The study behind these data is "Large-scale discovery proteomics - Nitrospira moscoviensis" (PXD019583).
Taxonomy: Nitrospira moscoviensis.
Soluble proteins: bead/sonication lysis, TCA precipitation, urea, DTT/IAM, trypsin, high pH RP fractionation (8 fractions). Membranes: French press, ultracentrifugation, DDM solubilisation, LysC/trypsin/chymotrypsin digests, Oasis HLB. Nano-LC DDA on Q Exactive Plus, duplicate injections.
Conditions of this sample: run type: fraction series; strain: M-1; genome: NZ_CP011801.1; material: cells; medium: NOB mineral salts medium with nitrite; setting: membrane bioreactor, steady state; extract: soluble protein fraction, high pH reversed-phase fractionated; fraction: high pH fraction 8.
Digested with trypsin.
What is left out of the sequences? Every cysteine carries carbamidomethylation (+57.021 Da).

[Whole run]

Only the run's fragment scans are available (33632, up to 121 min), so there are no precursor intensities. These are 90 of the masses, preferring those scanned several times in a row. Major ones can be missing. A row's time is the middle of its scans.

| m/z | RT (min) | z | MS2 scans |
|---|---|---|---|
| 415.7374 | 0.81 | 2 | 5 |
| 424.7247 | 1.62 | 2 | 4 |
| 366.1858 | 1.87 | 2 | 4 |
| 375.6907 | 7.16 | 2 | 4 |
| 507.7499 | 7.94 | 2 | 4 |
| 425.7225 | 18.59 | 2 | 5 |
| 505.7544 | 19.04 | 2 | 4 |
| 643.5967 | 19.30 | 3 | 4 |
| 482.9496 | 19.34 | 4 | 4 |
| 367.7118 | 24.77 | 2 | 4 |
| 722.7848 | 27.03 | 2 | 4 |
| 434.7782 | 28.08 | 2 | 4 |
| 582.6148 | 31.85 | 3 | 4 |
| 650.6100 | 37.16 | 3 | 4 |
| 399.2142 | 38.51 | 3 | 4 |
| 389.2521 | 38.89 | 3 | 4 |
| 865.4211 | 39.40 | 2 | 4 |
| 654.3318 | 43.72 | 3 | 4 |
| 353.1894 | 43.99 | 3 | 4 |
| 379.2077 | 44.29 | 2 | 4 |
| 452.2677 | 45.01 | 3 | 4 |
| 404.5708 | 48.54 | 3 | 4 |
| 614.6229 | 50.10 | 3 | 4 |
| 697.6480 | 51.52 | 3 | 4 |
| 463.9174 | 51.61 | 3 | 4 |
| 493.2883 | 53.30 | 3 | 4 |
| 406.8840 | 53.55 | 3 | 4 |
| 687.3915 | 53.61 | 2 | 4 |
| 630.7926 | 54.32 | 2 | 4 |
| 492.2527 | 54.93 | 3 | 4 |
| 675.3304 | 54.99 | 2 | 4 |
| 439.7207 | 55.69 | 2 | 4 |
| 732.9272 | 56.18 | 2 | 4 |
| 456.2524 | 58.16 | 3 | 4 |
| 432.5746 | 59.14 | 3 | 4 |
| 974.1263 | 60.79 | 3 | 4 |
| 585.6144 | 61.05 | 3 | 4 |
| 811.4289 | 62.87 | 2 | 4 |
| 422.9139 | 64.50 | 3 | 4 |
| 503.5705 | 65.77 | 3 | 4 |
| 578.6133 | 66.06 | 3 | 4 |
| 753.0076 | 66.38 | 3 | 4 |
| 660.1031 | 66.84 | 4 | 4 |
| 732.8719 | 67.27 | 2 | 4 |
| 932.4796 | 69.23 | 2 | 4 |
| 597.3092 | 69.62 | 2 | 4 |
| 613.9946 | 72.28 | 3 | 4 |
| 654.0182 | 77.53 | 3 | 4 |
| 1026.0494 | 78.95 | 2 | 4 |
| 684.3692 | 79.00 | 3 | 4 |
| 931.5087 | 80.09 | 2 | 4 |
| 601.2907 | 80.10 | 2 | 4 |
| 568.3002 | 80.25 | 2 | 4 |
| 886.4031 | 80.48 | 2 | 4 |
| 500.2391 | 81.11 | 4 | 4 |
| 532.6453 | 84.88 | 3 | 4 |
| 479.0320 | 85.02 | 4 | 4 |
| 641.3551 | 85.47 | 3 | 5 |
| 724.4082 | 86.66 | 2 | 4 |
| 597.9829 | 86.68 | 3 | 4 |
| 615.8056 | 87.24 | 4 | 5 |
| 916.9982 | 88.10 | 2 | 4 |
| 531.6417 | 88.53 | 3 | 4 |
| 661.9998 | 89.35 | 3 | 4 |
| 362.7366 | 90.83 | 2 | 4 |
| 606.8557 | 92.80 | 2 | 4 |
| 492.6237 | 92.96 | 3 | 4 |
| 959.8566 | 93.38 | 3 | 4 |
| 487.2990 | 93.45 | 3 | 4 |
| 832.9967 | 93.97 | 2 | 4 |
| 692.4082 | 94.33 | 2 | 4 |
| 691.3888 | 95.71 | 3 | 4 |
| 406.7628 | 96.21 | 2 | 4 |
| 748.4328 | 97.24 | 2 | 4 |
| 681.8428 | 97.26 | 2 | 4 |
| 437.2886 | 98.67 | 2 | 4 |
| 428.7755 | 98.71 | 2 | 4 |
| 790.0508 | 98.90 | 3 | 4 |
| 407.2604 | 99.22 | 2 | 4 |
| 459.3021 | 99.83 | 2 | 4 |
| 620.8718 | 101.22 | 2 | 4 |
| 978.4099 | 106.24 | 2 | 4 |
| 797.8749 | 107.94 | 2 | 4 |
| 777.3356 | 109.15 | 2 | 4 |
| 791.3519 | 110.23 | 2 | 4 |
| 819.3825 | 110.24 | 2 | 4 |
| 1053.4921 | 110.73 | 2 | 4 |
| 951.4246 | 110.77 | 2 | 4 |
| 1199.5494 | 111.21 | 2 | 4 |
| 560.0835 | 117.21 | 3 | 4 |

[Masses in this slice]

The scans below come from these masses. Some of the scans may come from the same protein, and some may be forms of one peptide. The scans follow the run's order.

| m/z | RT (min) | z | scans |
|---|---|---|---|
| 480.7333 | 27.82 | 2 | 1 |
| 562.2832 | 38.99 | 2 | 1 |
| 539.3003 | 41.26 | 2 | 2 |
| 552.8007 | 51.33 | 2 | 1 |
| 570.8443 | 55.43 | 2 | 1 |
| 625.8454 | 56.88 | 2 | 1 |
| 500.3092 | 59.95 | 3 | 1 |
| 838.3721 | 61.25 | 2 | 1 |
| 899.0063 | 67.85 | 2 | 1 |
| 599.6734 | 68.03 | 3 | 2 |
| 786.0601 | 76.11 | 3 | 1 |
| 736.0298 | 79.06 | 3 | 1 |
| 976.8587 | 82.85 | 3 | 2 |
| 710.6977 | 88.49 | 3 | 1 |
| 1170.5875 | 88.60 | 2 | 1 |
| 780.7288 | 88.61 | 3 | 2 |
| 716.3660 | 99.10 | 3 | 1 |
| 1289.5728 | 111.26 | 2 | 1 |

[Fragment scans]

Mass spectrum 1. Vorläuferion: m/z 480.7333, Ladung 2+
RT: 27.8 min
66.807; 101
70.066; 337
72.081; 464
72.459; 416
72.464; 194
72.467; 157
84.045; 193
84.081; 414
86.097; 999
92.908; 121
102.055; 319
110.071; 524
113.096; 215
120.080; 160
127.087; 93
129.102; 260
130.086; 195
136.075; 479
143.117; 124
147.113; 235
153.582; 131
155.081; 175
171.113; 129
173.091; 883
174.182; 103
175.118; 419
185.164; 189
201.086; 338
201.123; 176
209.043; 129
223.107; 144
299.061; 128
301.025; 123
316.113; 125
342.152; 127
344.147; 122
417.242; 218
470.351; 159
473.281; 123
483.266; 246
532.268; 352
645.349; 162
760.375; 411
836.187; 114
Potential peptides:
  AEDIDIER: 99%
Identified fragments:
66.807; 101 n/a
70.066; 337 n/a
72.081; 464 n/a
72.459; 416 n/a
72.464; 194 n/a
72.467; 157 n/a
84.045; 193 imm. E-H2O
84.081; 414 n/a
86.097; 999 imm. L/I
92.908; 121 n/a
102.055; 319 imm. E
110.071; 524 n/a
113.096; 215 n/a
120.080; 160 n/a
127.087; 93 n/a
129.102; 260 n/a
130.086; 195 n/a
136.075; 479 n/a
143.117; 124 n/a
147.113; 235 n/a
153.582; 131 n/a
155.081; 175 n/a
171.113; 129 n/a
173.091; 883 a2
174.182; 103 n/a
175.118; 419 y1
185.164; 189 n/a
201.086; 338 b2
201.123; 176 n/a
209.043; 129 n/a
223.107; 144 n/a
299.061; 128 n/a
301.025; 123 n/a
316.113; 125 b3
342.152; 127 n/a
344.147; 122 n/a
417.242; 218 y3
470.351; 159 n/a
473.281; 123 n/a
483.266; 246 n/a
532.268; 352 y4
645.349; 162 y5
760.375; 411 y6
836.187; 114 n/a

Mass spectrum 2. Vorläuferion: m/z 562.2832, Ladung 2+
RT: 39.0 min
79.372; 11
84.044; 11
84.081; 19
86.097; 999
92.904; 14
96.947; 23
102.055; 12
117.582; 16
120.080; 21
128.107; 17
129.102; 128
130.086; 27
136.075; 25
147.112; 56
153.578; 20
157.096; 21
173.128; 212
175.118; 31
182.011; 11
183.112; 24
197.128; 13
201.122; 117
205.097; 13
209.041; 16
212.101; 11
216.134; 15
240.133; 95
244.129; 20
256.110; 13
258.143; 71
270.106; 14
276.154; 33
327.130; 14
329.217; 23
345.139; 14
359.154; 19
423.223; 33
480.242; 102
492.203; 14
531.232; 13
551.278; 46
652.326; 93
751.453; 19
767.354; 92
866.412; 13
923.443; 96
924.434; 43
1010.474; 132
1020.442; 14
Potential peptides:
  ISGVDTAGFEK: 99%
Identified fragments:
79.372; 11 n/a
84.044; 11 imm. E-H2O
84.081; 19 imm. K-NH3
86.097; 999 imm. L/I
92.904; 14 n/a
96.947; 23 n/a
102.055; 12 imm. E
117.582; 16 n/a
120.080; 21 imm. F
128.107; 17 n/a
129.102; 128 y1-H2O
130.086; 27 y1-NH3
136.075; 25 n/a
147.112; 56 y1
153.578; 20 n/a
157.096; 21 int. GV
173.128; 212 a2
175.118; 31 n/a
182.011; 11 n/a
183.112; 24 b2-H2O
197.128; 13 n/a
201.122; 117 b2
205.097; 13 int. GF
209.041; 16 n/a
212.101; 11 n/a
216.134; 15 n/a
240.133; 95 b3-H2O
244.129; 20 int. SGV
256.110; 13 n/a
258.143; 71 b3
270.106; 14 n/a
276.154; 33 y2
327.130; 14 n/a
329.217; 23 n/a
345.139; 14 int. DTAG
359.154; 19 int. SGVD
423.223; 33 y3
480.242; 102 y4
492.203; 14 n/a
531.232; 13 n/a
551.278; 46 y5
652.326; 93 y6
751.453; 19 n/a
767.354; 92 y7
866.412; 13 y8
923.443; 96 y9
924.434; 43 n/a
1010.474; 132 y10
1020.442; 14 n/a

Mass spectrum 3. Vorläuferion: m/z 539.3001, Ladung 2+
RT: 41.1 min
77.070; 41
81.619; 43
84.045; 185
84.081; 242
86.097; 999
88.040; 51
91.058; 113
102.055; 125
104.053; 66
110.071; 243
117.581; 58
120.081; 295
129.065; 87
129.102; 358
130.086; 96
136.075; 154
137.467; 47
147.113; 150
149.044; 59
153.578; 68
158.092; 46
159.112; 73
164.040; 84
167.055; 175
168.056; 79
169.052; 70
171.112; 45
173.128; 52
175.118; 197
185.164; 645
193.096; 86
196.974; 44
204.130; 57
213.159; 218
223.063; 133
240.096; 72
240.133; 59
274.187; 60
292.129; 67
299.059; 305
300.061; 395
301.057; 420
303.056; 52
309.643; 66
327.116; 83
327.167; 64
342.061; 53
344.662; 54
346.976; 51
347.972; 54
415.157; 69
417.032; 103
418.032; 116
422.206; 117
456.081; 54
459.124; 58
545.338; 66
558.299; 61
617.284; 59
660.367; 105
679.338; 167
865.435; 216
Potential peptides:
  VISVSAVGSMK: 90%
Identified fragments:
77.070; 41 n/a
81.619; 43 n/a
84.045; 185 n/a
84.081; 242 imm. K-NH3
86.097; 999 imm. L/I
88.040; 51 n/a
91.058; 113 n/a
102.055; 125 n/a
104.053; 66 imm. M
110.071; 243 n/a
117.581; 58 n/a
120.081; 295 n/a
129.065; 87 n/a
129.102; 358 y1-H2O
130.086; 96 y1-NH3
136.075; 154 n/a
137.467; 47 n/a
147.113; 150 y1
149.044; 59 n/a
153.578; 68 n/a
158.092; 46 n/a
159.112; 73 n/a
164.040; 84 n/a
167.055; 175 n/a
168.056; 79 n/a
169.052; 70 n/a
171.112; 45 n/a
173.128; 52 n/a
175.118; 197 n/a
185.164; 645 a2
193.096; 86 n/a
196.974; 44 n/a
204.130; 57 n/a
213.159; 218 b2
223.063; 133 n/a
240.096; 72 n/a
240.133; 59 n/a
274.187; 60 n/a
292.129; 67 n/a
299.059; 305 n/a
300.061; 395 n/a
301.057; 420 n/a
303.056; 52 n/a
309.643; 66 n/a
327.116; 83 n/a
327.167; 64 n/a
342.061; 53 n/a
344.662; 54 n/a
346.976; 51 n/a
347.972; 54 n/a
415.157; 69 n/a
417.032; 103 n/a
418.032; 116 n/a
422.206; 117 y4
456.081; 54 n/a
459.124; 58 n/a
545.338; 66 n/a
558.299; 61 n/a
617.284; 59 n/a
660.367; 105 n/a
679.338; 167 y7
865.435; 216 y9

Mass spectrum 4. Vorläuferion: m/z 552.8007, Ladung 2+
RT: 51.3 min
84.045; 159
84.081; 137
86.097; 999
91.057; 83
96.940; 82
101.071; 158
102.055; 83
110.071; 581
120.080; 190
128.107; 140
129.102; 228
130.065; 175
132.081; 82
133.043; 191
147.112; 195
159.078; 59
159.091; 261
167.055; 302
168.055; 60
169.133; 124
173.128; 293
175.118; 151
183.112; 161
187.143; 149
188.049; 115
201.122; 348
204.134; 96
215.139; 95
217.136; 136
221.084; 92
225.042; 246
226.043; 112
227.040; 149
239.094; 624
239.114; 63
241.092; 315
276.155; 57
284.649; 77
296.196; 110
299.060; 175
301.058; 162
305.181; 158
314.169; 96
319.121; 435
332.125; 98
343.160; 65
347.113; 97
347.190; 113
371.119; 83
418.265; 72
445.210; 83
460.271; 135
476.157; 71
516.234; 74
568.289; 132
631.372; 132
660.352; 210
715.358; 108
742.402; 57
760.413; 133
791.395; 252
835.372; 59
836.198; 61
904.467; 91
Potential peptides:
  VTIMAEIAEK: 99%
Identified fragments:
84.045; 159 imm. E-H2O
84.081; 137 imm. K-NH3
86.097; 999 imm. L/I
91.057; 83 n/a
96.940; 82 n/a
101.071; 158 n/a
102.055; 83 imm. E
110.071; 581 n/a
120.080; 190 n/a
128.107; 140 n/a
129.102; 228 y1-H2O
130.065; 175 n/a
132.081; 82 n/a
133.043; 191 n/a
147.112; 195 y1
159.078; 59 n/a
159.091; 261 n/a
167.055; 302 n/a
168.055; 60 n/a
169.133; 124 n/a
173.128; 293 a2
175.118; 151 n/a
183.112; 161 b2-H2O
187.143; 149 n/a
188.049; 115 n/a
201.122; 348 b2
204.134; 96 n/a
215.139; 95 n/a
217.136; 136 n/a
221.084; 92 n/a
225.042; 246 n/a
226.043; 112 n/a
227.040; 149 n/a
239.094; 624 n/a
239.114; 63 n/a
241.092; 315 n/a
276.155; 57 y2
284.649; 77 n/a
296.196; 110 b3-H2O
299.060; 175 n/a
301.058; 162 n/a
305.181; 158 n/a
314.169; 96 int. AEI
319.121; 435 n/a
332.125; 98 int. MAE
343.160; 65 n/a
347.113; 97 n/a
347.190; 113 y3
371.119; 83 n/a
418.265; 72 n/a
445.210; 83 int. IMAE
460.271; 135 y4
476.157; 71 n/a
516.234; 74 n/a
568.289; 132 n/a
631.372; 132 n/a
660.352; 210 y6
715.358; 108 n/a
742.402; 57 n/a
760.413; 133 n/a
791.395; 252 y7
835.372; 59 n/a
836.198; 61 n/a
904.467; 91 y8
Another precursor seems to contribute: CWEVNLTGK (2+), giving y2 204.134, y3 305.181, b2 347.113, y4 418.265, b3 476.157, y6 631.372, y7 760.413

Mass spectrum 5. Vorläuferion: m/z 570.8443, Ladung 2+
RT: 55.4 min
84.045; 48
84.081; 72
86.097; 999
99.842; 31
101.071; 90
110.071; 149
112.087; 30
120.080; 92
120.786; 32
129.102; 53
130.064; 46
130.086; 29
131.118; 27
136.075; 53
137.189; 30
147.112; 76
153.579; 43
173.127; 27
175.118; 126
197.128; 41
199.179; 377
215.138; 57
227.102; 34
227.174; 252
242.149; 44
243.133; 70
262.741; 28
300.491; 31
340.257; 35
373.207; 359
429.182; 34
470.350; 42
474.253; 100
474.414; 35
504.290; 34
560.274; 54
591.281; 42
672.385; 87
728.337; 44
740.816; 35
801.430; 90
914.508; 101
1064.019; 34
Potential peptides:
  ILLEVVTPEK: 99%
Identified fragments:
84.045; 48 imm. E-H2O
84.081; 72 imm. K-NH3
86.097; 999 imm. L/I
99.842; 31 n/a
101.071; 90 n/a
110.071; 149 n/a
112.087; 30 n/a
120.080; 92 n/a
120.786; 32 n/a
129.102; 53 y1-H2O
130.064; 46 n/a
130.086; 29 y1-NH3
131.118; 27 n/a
136.075; 53 n/a
137.189; 30 n/a
147.112; 76 y1
153.579; 43 n/a
173.127; 27 n/a
175.118; 126 n/a
197.128; 41 n/a
199.179; 377 a2
215.138; 57 int. LE-CO
227.102; 34 int. PE
227.174; 252 b2
242.149; 44 n/a
243.133; 70 int. LE
262.741; 28 n/a
300.491; 31 n/a
340.257; 35 b3
373.207; 359 y3
429.182; 34 n/a
470.350; 42 n/a
474.253; 100 y4
474.414; 35 n/a
504.290; 34 n/a
560.274; 54 n/a
591.281; 42 n/a
672.385; 87 y6
728.337; 44 n/a
740.816; 35 n/a
801.430; 90 y7
914.508; 101 y8
1064.019; 34 n/a

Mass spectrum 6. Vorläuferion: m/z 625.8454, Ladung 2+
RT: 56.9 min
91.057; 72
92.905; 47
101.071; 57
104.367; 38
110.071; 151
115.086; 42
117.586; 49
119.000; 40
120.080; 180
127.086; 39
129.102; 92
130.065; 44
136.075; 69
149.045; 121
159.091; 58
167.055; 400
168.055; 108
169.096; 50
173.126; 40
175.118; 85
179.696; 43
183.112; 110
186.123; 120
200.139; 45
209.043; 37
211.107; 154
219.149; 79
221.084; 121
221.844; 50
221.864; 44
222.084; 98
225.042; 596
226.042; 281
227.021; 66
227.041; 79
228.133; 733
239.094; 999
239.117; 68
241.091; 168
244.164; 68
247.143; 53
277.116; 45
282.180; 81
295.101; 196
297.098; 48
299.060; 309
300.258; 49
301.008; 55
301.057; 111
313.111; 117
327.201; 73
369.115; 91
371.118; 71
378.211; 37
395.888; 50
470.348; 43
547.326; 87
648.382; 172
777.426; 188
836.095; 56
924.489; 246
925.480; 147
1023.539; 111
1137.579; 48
Potential peptides:
  LNVFETFRPK: 99%
Identified fragments:
91.057; 72 n/a
92.905; 47 n/a
101.071; 57 n/a
104.367; 38 n/a
110.071; 151 n/a
115.086; 42 n/a
117.586; 49 n/a
119.000; 40 n/a
120.080; 180 imm. F
127.086; 39 n/a
129.102; 92 y1-H2O
130.065; 44 n/a
136.075; 69 n/a
149.045; 121 n/a
159.091; 58 n/a
167.055; 400 n/a
168.055; 108 n/a
169.096; 50 n/a
173.126; 40 n/a
175.118; 85 n/a
179.696; 43 n/a
183.112; 110 n/a
186.123; 120 n/a
200.139; 45 a2
209.043; 37 n/a
211.107; 154 b2-NH3
219.149; 79 n/a
221.084; 121 n/a
221.844; 50 n/a
221.864; 44 n/a
222.084; 98 n/a
225.042; 596 n/a
226.042; 281 n/a
227.021; 66 n/a
227.041; 79 n/a
228.133; 733 b2
239.094; 999 n/a
239.117; 68 n/a
241.091; 168 n/a
244.164; 68 y2
247.143; 53 n/a
277.116; 45 n/a
282.180; 81 n/a
295.101; 196 n/a
297.098; 48 n/a
299.060; 309 n/a
300.258; 49 n/a
301.008; 55 n/a
301.057; 111 n/a
313.111; 117 n/a
327.201; 73 b3
369.115; 91 n/a
371.118; 71 n/a
378.211; 37 n/a
395.888; 50 n/a
470.348; 43 n/a
547.326; 87 y4
648.382; 172 y5
777.426; 188 y6
836.095; 56 n/a
924.489; 246 y7
925.480; 147 n/a
1023.539; 111 n/a
1137.579; 48 n/a

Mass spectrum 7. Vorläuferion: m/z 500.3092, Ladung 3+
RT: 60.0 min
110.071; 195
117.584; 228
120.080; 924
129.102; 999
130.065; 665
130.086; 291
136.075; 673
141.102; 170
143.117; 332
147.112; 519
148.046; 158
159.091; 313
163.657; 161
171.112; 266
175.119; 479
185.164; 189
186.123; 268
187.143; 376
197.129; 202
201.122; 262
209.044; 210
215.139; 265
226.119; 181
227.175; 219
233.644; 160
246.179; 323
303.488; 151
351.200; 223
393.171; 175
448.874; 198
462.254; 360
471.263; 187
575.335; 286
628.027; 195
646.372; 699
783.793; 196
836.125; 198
Potential peptides:
  GKLLVVGSVALDTVK: 90%
Identified fragments:
110.071; 195 n/a
117.584; 228 n/a
120.080; 924 n/a
129.102; 999 y1-H2O
130.065; 665 n/a
130.086; 291 y1-NH3
136.075; 673 n/a
141.102; 170 b3-H2O^2
143.117; 332 n/a
147.112; 519 y1
148.046; 158 n/a
159.091; 313 n/a
163.657; 161 n/a
171.112; 266 n/a
175.119; 479 n/a
185.164; 189 n/a
186.123; 268 b2
187.143; 376 n/a
197.129; 202 n/a
201.122; 262 n/a
209.044; 210 n/a
215.139; 265 n/a
226.119; 181 n/a
227.175; 219 n/a
233.644; 160 n/a
246.179; 323 y2
303.488; 151 n/a
351.200; 223 n/a
393.171; 175 n/a
448.874; 198 n/a
462.254; 360 y4
471.263; 187 n/a
575.335; 286 y5
628.027; 195 n/a
646.372; 699 y6
783.793; 196 n/a
836.125; 198 n/a

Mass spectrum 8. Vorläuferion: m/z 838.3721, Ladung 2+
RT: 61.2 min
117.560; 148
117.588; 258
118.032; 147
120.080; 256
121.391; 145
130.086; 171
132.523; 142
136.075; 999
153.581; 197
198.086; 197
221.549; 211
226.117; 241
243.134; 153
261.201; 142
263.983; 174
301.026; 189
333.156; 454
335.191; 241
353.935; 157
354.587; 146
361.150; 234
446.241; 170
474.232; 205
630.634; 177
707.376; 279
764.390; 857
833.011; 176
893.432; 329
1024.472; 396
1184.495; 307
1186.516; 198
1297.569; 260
Potential peptides:
  GGTYLCMEGPQFSTK: 99%
Identified fragments:
117.560; 148 n/a
117.588; 258 n/a
118.032; 147 n/a
120.080; 256 imm. F
121.391; 145 n/a
130.086; 171 y1-NH3
132.523; 142 n/a
136.075; 999 imm. Y
153.581; 197 n/a
198.086; 197 b3-H2O
221.549; 211 n/a
226.117; 241 int. PQ
243.134; 153 n/a
261.201; 142 n/a
263.983; 174 n/a
301.026; 189 n/a
333.156; 454 n/a
335.191; 241 y3
353.935; 157 n/a
354.587; 146 n/a
361.150; 234 b4-H2O
446.241; 170 n/a
474.232; 205 b5-H2O
630.634; 177 n/a
707.376; 279 y6
764.390; 857 y7
833.011; 176 n/a
893.432; 329 y8
1024.472; 396 y9
1184.495; 307 y10
1186.516; 198 n/a
1297.569; 260 n/a

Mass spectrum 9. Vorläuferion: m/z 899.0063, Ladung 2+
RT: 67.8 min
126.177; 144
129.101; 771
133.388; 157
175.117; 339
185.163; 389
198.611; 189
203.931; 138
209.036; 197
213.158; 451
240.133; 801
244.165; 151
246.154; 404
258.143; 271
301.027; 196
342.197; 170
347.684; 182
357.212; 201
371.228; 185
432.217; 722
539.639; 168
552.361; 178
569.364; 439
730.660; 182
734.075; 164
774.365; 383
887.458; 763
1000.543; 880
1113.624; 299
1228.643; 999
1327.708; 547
Potential peptides:
  VLEKVDILIINDGEAR: 99%
Identified fragments:
126.177; 144 n/a
129.101; 771 n/a
133.388; 157 n/a
175.117; 339 y1
185.163; 389 a2
198.611; 189 n/a
203.931; 138 n/a
209.036; 197 n/a
213.158; 451 b2
240.133; 801 int. EK-H2O
244.165; 151 n/a
246.154; 404 y2
258.143; 271 int. EK
301.027; 196 n/a
342.197; 170 b3
347.684; 182 n/a
357.212; 201 int. EKV
371.228; 185 int. LEK
432.217; 722 y4
539.639; 168 n/a
552.361; 178 n/a
569.364; 439 b5
730.660; 182 n/a
734.075; 164 n/a
774.365; 383 y7
887.458; 763 y8
1000.543; 880 y9
1113.624; 299 y10
1228.643; 999 y11
1327.708; 547 y12

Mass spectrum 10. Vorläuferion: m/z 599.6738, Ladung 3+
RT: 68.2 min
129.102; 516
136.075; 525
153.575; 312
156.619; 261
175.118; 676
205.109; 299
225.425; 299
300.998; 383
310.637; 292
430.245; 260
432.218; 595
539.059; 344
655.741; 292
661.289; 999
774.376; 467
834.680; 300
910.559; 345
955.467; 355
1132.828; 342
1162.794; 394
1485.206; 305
Same neutral mass as scan 9, at another charge and at about the same time. The peaks in common include that scan's y1, y4 and y7.
Potential peptides:
  VLEKVDILIINDGEAR: 90%
Identified fragments:
129.102; 516 n/a
136.075; 525 n/a
153.575; 312 n/a
156.619; 261 n/a
175.118; 676 y1
205.109; 299 n/a
225.425; 299 n/a
300.998; 383 n/a
310.637; 292 n/a
430.245; 260 n/a
432.218; 595 y4
539.059; 344 n/a
655.741; 292 n/a
661.289; 999 y6
774.376; 467 y7
834.680; 300 n/a
910.559; 345 b8
955.467; 355 n/a
1132.828; 342 n/a
1162.794; 394 n/a
1485.206; 305 n/a

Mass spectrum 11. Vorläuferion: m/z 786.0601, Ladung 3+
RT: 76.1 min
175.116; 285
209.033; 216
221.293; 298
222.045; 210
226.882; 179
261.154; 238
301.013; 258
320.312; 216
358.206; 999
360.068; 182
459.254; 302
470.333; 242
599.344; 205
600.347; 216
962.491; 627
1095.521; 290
Potential peptides:
  IADQVNHM[+15.9949]AVLWGFAEVTPNK: 90%
Identified fragments:
175.116; 285 n/a
209.033; 216 n/a
221.293; 298 n/a
222.045; 210 n/a
226.882; 179 n/a
261.154; 238 y2
301.013; 258 n/a
320.312; 216 n/a
358.206; 999 y3
360.068; 182 n/a
459.254; 302 y4
470.333; 242 n/a
599.344; 205 n/a
600.347; 216 n/a
962.491; 627 y9
1095.521; 290 b10

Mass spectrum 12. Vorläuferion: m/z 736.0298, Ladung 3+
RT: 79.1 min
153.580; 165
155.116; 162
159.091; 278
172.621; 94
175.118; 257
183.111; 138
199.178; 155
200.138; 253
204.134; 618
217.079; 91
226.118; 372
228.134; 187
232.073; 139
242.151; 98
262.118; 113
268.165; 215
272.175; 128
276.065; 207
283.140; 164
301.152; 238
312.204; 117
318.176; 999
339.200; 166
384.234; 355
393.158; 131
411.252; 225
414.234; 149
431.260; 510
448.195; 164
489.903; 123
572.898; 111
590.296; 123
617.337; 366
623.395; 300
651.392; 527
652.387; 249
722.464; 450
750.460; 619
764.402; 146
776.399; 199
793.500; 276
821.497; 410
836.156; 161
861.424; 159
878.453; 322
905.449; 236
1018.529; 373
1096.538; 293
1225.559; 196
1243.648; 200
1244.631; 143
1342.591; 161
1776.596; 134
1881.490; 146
Potential peptides:
  VQRPGLVACDTMNFWINGK: 99%
Identified fragments:
153.580; 165 n/a
155.116; 162 n/a
159.091; 278 imm. W
172.621; 94 n/a
175.118; 257 n/a
183.111; 138 n/a
199.178; 155 n/a
200.138; 253 a2
204.134; 618 y2
217.079; 91 int. DT
226.118; 372 n/a
228.134; 187 b2
232.073; 139 int. AC
242.151; 98 n/a
262.118; 113 int. NF
268.165; 215 int. PGL
272.175; 128 n/a
276.065; 207 int. CD
283.140; 164 n/a
301.152; 238 y3-NH3
312.204; 117 n/a
318.176; 999 y3
339.200; 166 n/a
384.234; 355 b3
393.158; 131 int. MNF
411.252; 225 b8^2
414.234; 149 y4-NH3
431.260; 510 y4
448.195; 164 int. NFW
489.903; 123 n/a
572.898; 111 n/a
590.296; 123 b11-H2O^2
617.337; 366 y5
623.395; 300 a6
651.392; 527 b6
652.387; 249 n/a
722.464; 450 a7
750.460; 619 b7
764.402; 146 y6
776.399; 199 n/a
793.500; 276 a8
821.497; 410 b8
836.156; 161 n/a
861.424; 159 y7-NH3
878.453; 322 y7
905.449; 236 n/a
1018.529; 373 n/a
1096.538; 293 n/a
1225.559; 196 y10
1243.648; 200 n/a
1244.631; 143 n/a
1342.591; 161 n/a
1776.596; 134 n/a
1881.490; 146 n/a

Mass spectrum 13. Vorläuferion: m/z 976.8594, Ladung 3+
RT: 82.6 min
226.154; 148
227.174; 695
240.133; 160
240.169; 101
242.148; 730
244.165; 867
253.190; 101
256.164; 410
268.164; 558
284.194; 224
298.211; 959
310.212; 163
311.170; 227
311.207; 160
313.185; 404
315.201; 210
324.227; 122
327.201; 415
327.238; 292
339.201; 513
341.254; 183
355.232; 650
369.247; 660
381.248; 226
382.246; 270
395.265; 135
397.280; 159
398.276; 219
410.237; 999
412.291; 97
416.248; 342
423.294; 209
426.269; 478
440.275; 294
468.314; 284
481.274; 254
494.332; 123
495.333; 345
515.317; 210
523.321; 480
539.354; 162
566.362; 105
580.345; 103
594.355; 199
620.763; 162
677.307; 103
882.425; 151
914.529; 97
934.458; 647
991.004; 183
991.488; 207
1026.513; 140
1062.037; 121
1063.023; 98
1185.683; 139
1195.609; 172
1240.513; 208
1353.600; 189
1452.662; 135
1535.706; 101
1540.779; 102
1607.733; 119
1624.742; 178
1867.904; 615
Potential peptides:
  LLAAVAPAVAALPACGCHSALTNAIVTAPK: 99%
Identified fragments:
226.154; 148 y2-H2O
227.174; 695 b2
240.133; 160 int. APA
240.169; 101 n/a
242.148; 730 int. AAV
244.165; 867 y2
253.190; 101 n/a
256.164; 410 int. LAA
268.164; 558 int. VAP
284.194; 224 int. AIV
298.211; 959 b3
310.212; 163 n/a
311.170; 227 n/a
311.207; 160 n/a
313.185; 404 int. AAVA
315.201; 210 y3
324.227; 122 n/a
327.201; 415 n/a
327.238; 292 n/a
339.201; 513 int. AVAP
341.254; 183 a4
355.232; 650 int. LAAV
369.247; 660 b4
381.248; 226 n/a
382.246; 270 n/a
395.265; 135 n/a
397.280; 159 n/a
398.276; 219 n/a
410.237; 999 int. PAVAA
412.291; 97 n/a
416.248; 342 y4
423.294; 209 n/a
426.269; 478 n/a
440.275; 294 n/a
468.314; 284 b5
481.274; 254 n/a
494.332; 123 n/a
495.333; 345 n/a
515.317; 210 y5
523.321; 480 int. PAVAAL
539.354; 162 b6
566.362; 105 n/a
580.345; 103 n/a
594.355; 199 n/a
620.763; 162 n/a
677.307; 103 n/a
882.425; 151 n/a
914.529; 97 y9
934.458; 647 y18^2
991.004; 183 y19^2
991.488; 207 n/a
1026.513; 140 y20^2
1062.037; 121 y21^2
1063.023; 98 n/a
1185.683; 139 y12
1195.609; 172 y24^2
1240.513; 208 n/a
1353.600; 189 n/a
1452.662; 135 n/a
1535.706; 101 n/a
1540.779; 102 n/a
1607.733; 119 n/a
1624.742; 178 n/a
1867.904; 615 y18

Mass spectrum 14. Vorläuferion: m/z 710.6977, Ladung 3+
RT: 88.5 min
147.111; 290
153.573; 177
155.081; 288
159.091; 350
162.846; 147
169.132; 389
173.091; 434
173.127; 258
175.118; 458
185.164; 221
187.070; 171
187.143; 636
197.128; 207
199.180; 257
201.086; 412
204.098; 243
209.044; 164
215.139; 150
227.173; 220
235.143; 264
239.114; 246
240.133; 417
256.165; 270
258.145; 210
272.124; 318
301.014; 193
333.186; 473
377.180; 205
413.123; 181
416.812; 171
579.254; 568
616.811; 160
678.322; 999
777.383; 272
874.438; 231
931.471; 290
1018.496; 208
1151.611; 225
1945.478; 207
Potential peptides:
  GSLLWTHFGISGPVVMDASR: 90%
Identified fragments:
147.111; 290 n/a
153.573; 177 n/a
155.081; 288 n/a
159.091; 350 imm. W
162.846; 147 n/a
169.132; 389 n/a
173.091; 434 n/a
173.127; 258 n/a
175.118; 458 y1
185.164; 221 n/a
187.070; 171 n/a
187.143; 636 n/a
197.128; 207 n/a
199.180; 257 n/a
201.086; 412 n/a
204.098; 243 n/a
209.044; 164 n/a
215.139; 150 n/a
227.173; 220 n/a
235.143; 264 n/a
239.114; 246 n/a
240.133; 417 b3-H2O
256.165; 270 n/a
258.145; 210 b3
272.124; 318 n/a
301.014; 193 n/a
333.186; 473 y3
377.180; 205 n/a
413.123; 181 n/a
416.812; 171 n/a
579.254; 568 y5
616.811; 160 n/a
678.322; 999 y6
777.383; 272 y7
874.438; 231 y8
931.471; 290 y9
1018.496; 208 y10
1151.611; 225 n/a
1945.478; 207 n/a

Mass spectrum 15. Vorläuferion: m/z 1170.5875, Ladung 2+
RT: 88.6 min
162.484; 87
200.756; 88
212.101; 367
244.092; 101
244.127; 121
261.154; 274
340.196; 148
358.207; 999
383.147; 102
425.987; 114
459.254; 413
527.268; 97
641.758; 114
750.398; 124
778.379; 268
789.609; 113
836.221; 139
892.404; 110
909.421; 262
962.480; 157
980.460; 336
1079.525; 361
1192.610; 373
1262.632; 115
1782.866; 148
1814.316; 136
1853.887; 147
Compared with scan 11, the neutral mass is about 16.00 Da lighter. The peaks in common include scan 11's y2, y3 and y4. Moved by the same mass: that scan's b10 to 1079.525.
Potential peptides:
  IADQVNHMAVLWGFAEVTPNK: 99%
Identified fragments:
162.484; 87 n/a
200.756; 88 n/a
212.101; 367 int. PN
244.092; 101 int. DQ
244.127; 121 y2-NH3
261.154; 274 y2
340.196; 148 y3-H2O
358.207; 999 y3
383.147; 102 int. NHM
425.987; 114 n/a
459.254; 413 y4
527.268; 97 n/a
641.758; 114 n/a
750.398; 124 n/a
778.379; 268 b7
789.609; 113 n/a
836.221; 139 n/a
892.404; 110 n/a
909.421; 262 b8
962.480; 157 n/a
980.460; 336 b9
1079.525; 361 b10
1192.610; 373 b11
1262.632; 115 n/a
1782.866; 148 b16
1814.316; 136 n/a
1853.887; 147 n/a

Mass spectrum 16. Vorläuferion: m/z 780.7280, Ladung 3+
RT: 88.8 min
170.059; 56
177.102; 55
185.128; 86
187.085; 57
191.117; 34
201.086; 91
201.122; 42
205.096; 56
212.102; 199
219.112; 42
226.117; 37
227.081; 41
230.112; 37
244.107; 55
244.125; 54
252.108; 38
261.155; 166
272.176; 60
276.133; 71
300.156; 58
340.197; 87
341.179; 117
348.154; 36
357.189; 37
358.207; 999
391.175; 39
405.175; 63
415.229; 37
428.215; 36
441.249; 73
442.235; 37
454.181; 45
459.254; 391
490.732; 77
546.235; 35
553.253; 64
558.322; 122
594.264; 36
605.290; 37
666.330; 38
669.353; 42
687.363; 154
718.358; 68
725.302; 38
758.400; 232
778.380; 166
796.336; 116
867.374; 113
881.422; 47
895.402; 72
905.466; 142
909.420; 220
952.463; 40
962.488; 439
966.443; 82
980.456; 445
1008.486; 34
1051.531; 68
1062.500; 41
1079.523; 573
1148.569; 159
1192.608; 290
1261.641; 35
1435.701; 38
The same neutral mass as scan 15, at another charge and at about the same time. Shared peaks include scan 15's b7, b8, b9, b10, b11, y2, y3 and y4.
Potential peptides:
  IADQVNHMAVLWGFAEVTPNK: 99%
Identified fragments:
170.059; 56 n/a
177.102; 55 int. GF-CO
185.128; 86 b2
187.085; 57 n/a
191.117; 34 int. FA-CO
201.086; 91 int. AE
201.122; 42 int. VT
205.096; 56 int. GF
212.102; 199 int. PN
219.112; 42 int. FA
226.117; 37 n/a
227.081; 41 n/a
230.112; 37 n/a
244.107; 55 int. WG
244.125; 54 y2-NH3
252.108; 38 int. NH
261.155; 166 y2
272.176; 60 n/a
276.133; 71 int. GFA
300.156; 58 b3
340.197; 87 y3-H2O
341.179; 117 y3-NH3
348.154; 36 int. FAE
357.189; 37 int. LWG
358.207; 999 y3
391.175; 39 int. WGF
405.175; 63 int. GFAE
415.229; 37 n/a
428.215; 36 b4
441.249; 73 n/a
442.235; 37 n/a
454.181; 45 int. NHMA
459.254; 391 y4
490.732; 77 b9^2
546.235; 35 n/a
553.253; 64 n/a
558.322; 122 y5
594.264; 36 n/a
605.290; 37 n/a
666.330; 38 n/a
669.353; 42 y6-H2O
687.363; 154 y6
718.358; 68 b13^2
725.302; 38 n/a
758.400; 232 y7
778.380; 166 b7
796.336; 116 n/a
867.374; 113 n/a
881.422; 47 a8
895.402; 72 n/a
905.466; 142 y8
909.420; 220 b8
952.463; 40 a9
962.488; 439 y9
966.443; 82 n/a
980.456; 445 b9
1008.486; 34 n/a
1051.531; 68 a10
1062.500; 41 b10-NH3
1079.523; 573 b10
1148.569; 159 y10
1192.608; 290 b11
1261.641; 35 y11
1435.701; 38 b13

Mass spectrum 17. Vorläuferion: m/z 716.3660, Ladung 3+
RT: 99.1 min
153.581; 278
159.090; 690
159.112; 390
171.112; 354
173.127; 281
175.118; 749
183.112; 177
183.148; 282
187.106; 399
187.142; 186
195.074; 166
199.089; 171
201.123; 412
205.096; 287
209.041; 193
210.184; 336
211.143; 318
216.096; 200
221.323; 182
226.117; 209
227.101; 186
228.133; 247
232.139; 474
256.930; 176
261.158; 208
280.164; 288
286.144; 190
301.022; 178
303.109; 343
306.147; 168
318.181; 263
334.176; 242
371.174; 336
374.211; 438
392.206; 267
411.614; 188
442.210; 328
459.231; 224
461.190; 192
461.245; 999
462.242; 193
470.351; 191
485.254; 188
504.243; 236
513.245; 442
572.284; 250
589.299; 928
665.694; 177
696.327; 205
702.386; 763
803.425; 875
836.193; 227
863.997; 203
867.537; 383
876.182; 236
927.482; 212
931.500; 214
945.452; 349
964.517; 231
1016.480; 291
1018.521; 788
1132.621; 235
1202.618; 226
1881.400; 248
Potential peptides:
  VAFGEPICAALSQTLQSAAGR: 99%
Identified fragments:
153.581; 278 n/a
159.090; 690 n/a
159.112; 390 n/a
171.112; 354 b2
173.127; 281 n/a
175.118; 749 y1
183.112; 177 n/a
183.148; 282 n/a
187.106; 399 n/a
187.142; 186 n/a
195.074; 166 n/a
199.089; 171 n/a
201.123; 412 n/a
205.096; 287 n/a
209.041; 193 n/a
210.184; 336 n/a
211.143; 318 n/a
216.096; 200 n/a
221.323; 182 n/a
226.117; 209 n/a
227.101; 186 n/a
228.133; 247 n/a
232.139; 474 y2
256.930; 176 n/a
261.158; 208 n/a
280.164; 288 n/a
286.144; 190 y3-NH3
301.022; 178 n/a
303.109; 343 int. CAA
306.147; 168 n/a
318.181; 263 b3
334.176; 242 n/a
371.174; 336 int. PIC
374.211; 438 y4
392.206; 267 n/a
411.614; 188 n/a
442.210; 328 int. PICA
459.231; 224 n/a
461.190; 192 n/a
461.245; 999 y5
462.242; 193 n/a
470.351; 191 n/a
485.254; 188 n/a
504.243; 236 b5
513.245; 442 int. PICAA
572.284; 250 y6-NH3
589.299; 928 y6
665.694; 177 n/a
696.327; 205 n/a
702.386; 763 y7
803.425; 875 y8
836.193; 227 n/a
863.997; 203 n/a
867.537; 383 n/a
876.182; 236 n/a
927.482; 212 n/a
931.500; 214 y9
945.452; 349 b9
964.517; 231 n/a
1016.480; 291 b10
1018.521; 788 y10
1132.621; 235 n/a
1202.618; 226 n/a
1881.400; 248 n/a

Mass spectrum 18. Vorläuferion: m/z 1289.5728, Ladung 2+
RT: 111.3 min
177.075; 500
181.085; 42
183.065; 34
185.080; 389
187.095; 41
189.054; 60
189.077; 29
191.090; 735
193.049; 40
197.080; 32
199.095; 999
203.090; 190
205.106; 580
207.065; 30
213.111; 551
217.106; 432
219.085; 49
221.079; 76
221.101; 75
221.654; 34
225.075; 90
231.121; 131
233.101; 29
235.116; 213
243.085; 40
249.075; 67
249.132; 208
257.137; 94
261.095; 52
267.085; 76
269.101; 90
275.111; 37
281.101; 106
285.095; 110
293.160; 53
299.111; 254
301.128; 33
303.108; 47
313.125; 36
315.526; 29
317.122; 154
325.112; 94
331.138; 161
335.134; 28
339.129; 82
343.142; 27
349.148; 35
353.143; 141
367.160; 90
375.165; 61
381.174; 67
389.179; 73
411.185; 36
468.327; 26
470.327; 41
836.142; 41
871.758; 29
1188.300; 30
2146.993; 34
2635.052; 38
Potential peptides: no peptide assigned

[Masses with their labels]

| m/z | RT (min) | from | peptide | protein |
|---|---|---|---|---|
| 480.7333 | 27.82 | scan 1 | AEDIDIER | atpC |
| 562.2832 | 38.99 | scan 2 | ISGVDTAGFEK | Uncharacterized protein (A0A0K2G7F4) |
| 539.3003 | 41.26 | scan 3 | VISVSAVGSMK | mtnP |
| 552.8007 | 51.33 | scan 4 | VTIMAEIAEK | atpC |
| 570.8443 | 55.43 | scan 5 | ILLEVVTPEK | atpC |
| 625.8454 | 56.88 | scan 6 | LNVFETFRPK | Putative Carbohydrate/purine kinase, PfkB family (A0A0K2GGL4) |
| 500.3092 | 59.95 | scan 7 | GKLLVVGSVALDTVK | Putative Carbohydrate/purine kinase, PfkB family (A0A0K2GGL4) |
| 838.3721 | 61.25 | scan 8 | GGTYLCMEGPQFSTK | mtnP |
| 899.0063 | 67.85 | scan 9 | VLEKVDILIINDGEAR | Putative Carbohydrate/purine kinase, PfkB family (A0A0K2GGL4) |
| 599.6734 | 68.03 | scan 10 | VLEKVDILIINDGEAR | Putative Carbohydrate/purine kinase, PfkB family (A0A0K2GGL4) |
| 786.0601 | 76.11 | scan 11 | IADQVNHM[+15.9949]AVLWGFAEVTPNK | atpC |
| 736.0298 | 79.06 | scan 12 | VQRPGLVACDTMNFWINGK | Putative Carbohydrate/purine kinase, PfkB family (A0A0K2GGL4) |
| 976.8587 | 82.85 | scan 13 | LLAAVAPAVAALPACGCHSALTNAIVTAPK | mtnP |
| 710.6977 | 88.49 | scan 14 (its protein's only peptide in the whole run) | GSLLWTHFGISGPVVMDASR | Putative Oxidoreductase with FAD/NAD(P)-binding domain (A0A0K2GJ98) (rests on one peptide) |
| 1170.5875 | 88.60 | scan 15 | IADQVNHMAVLWGFAEVTPNK | atpC |
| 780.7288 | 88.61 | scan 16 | IADQVNHMAVLWGFAEVTPNK | atpC |
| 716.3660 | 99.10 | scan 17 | VAFGEPICAALSQTLQSAAGR | mtnP |
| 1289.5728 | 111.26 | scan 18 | unknown | - |

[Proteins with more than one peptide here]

- Scans 1, 4, 5, 11, 15 and 16: 4 peptides of ATP synthase epsilon chain (atpC, A0A0K2G708). These scans cover residues 5-14 and 55-93 of its 141 residues.
- Scans 3, 8, 13 and 17: 4 peptides of S-methyl-5'-thioadenosine phosphorylase (mtnP, A0A0K2GHH8). These scans cover residues 89-99, 133-153, 161-175 and 245-274 of its 299 residues.
- Scans 6, 7, 9, 10 and 12: 4 peptides of Putative Carbohydrate/purine kinase, PfkB family (NITMOv2_3689, A0A0K2GGL4). These scans cover residues 2-16, 99-108, 136-154 and 161-176 of its 304 residues.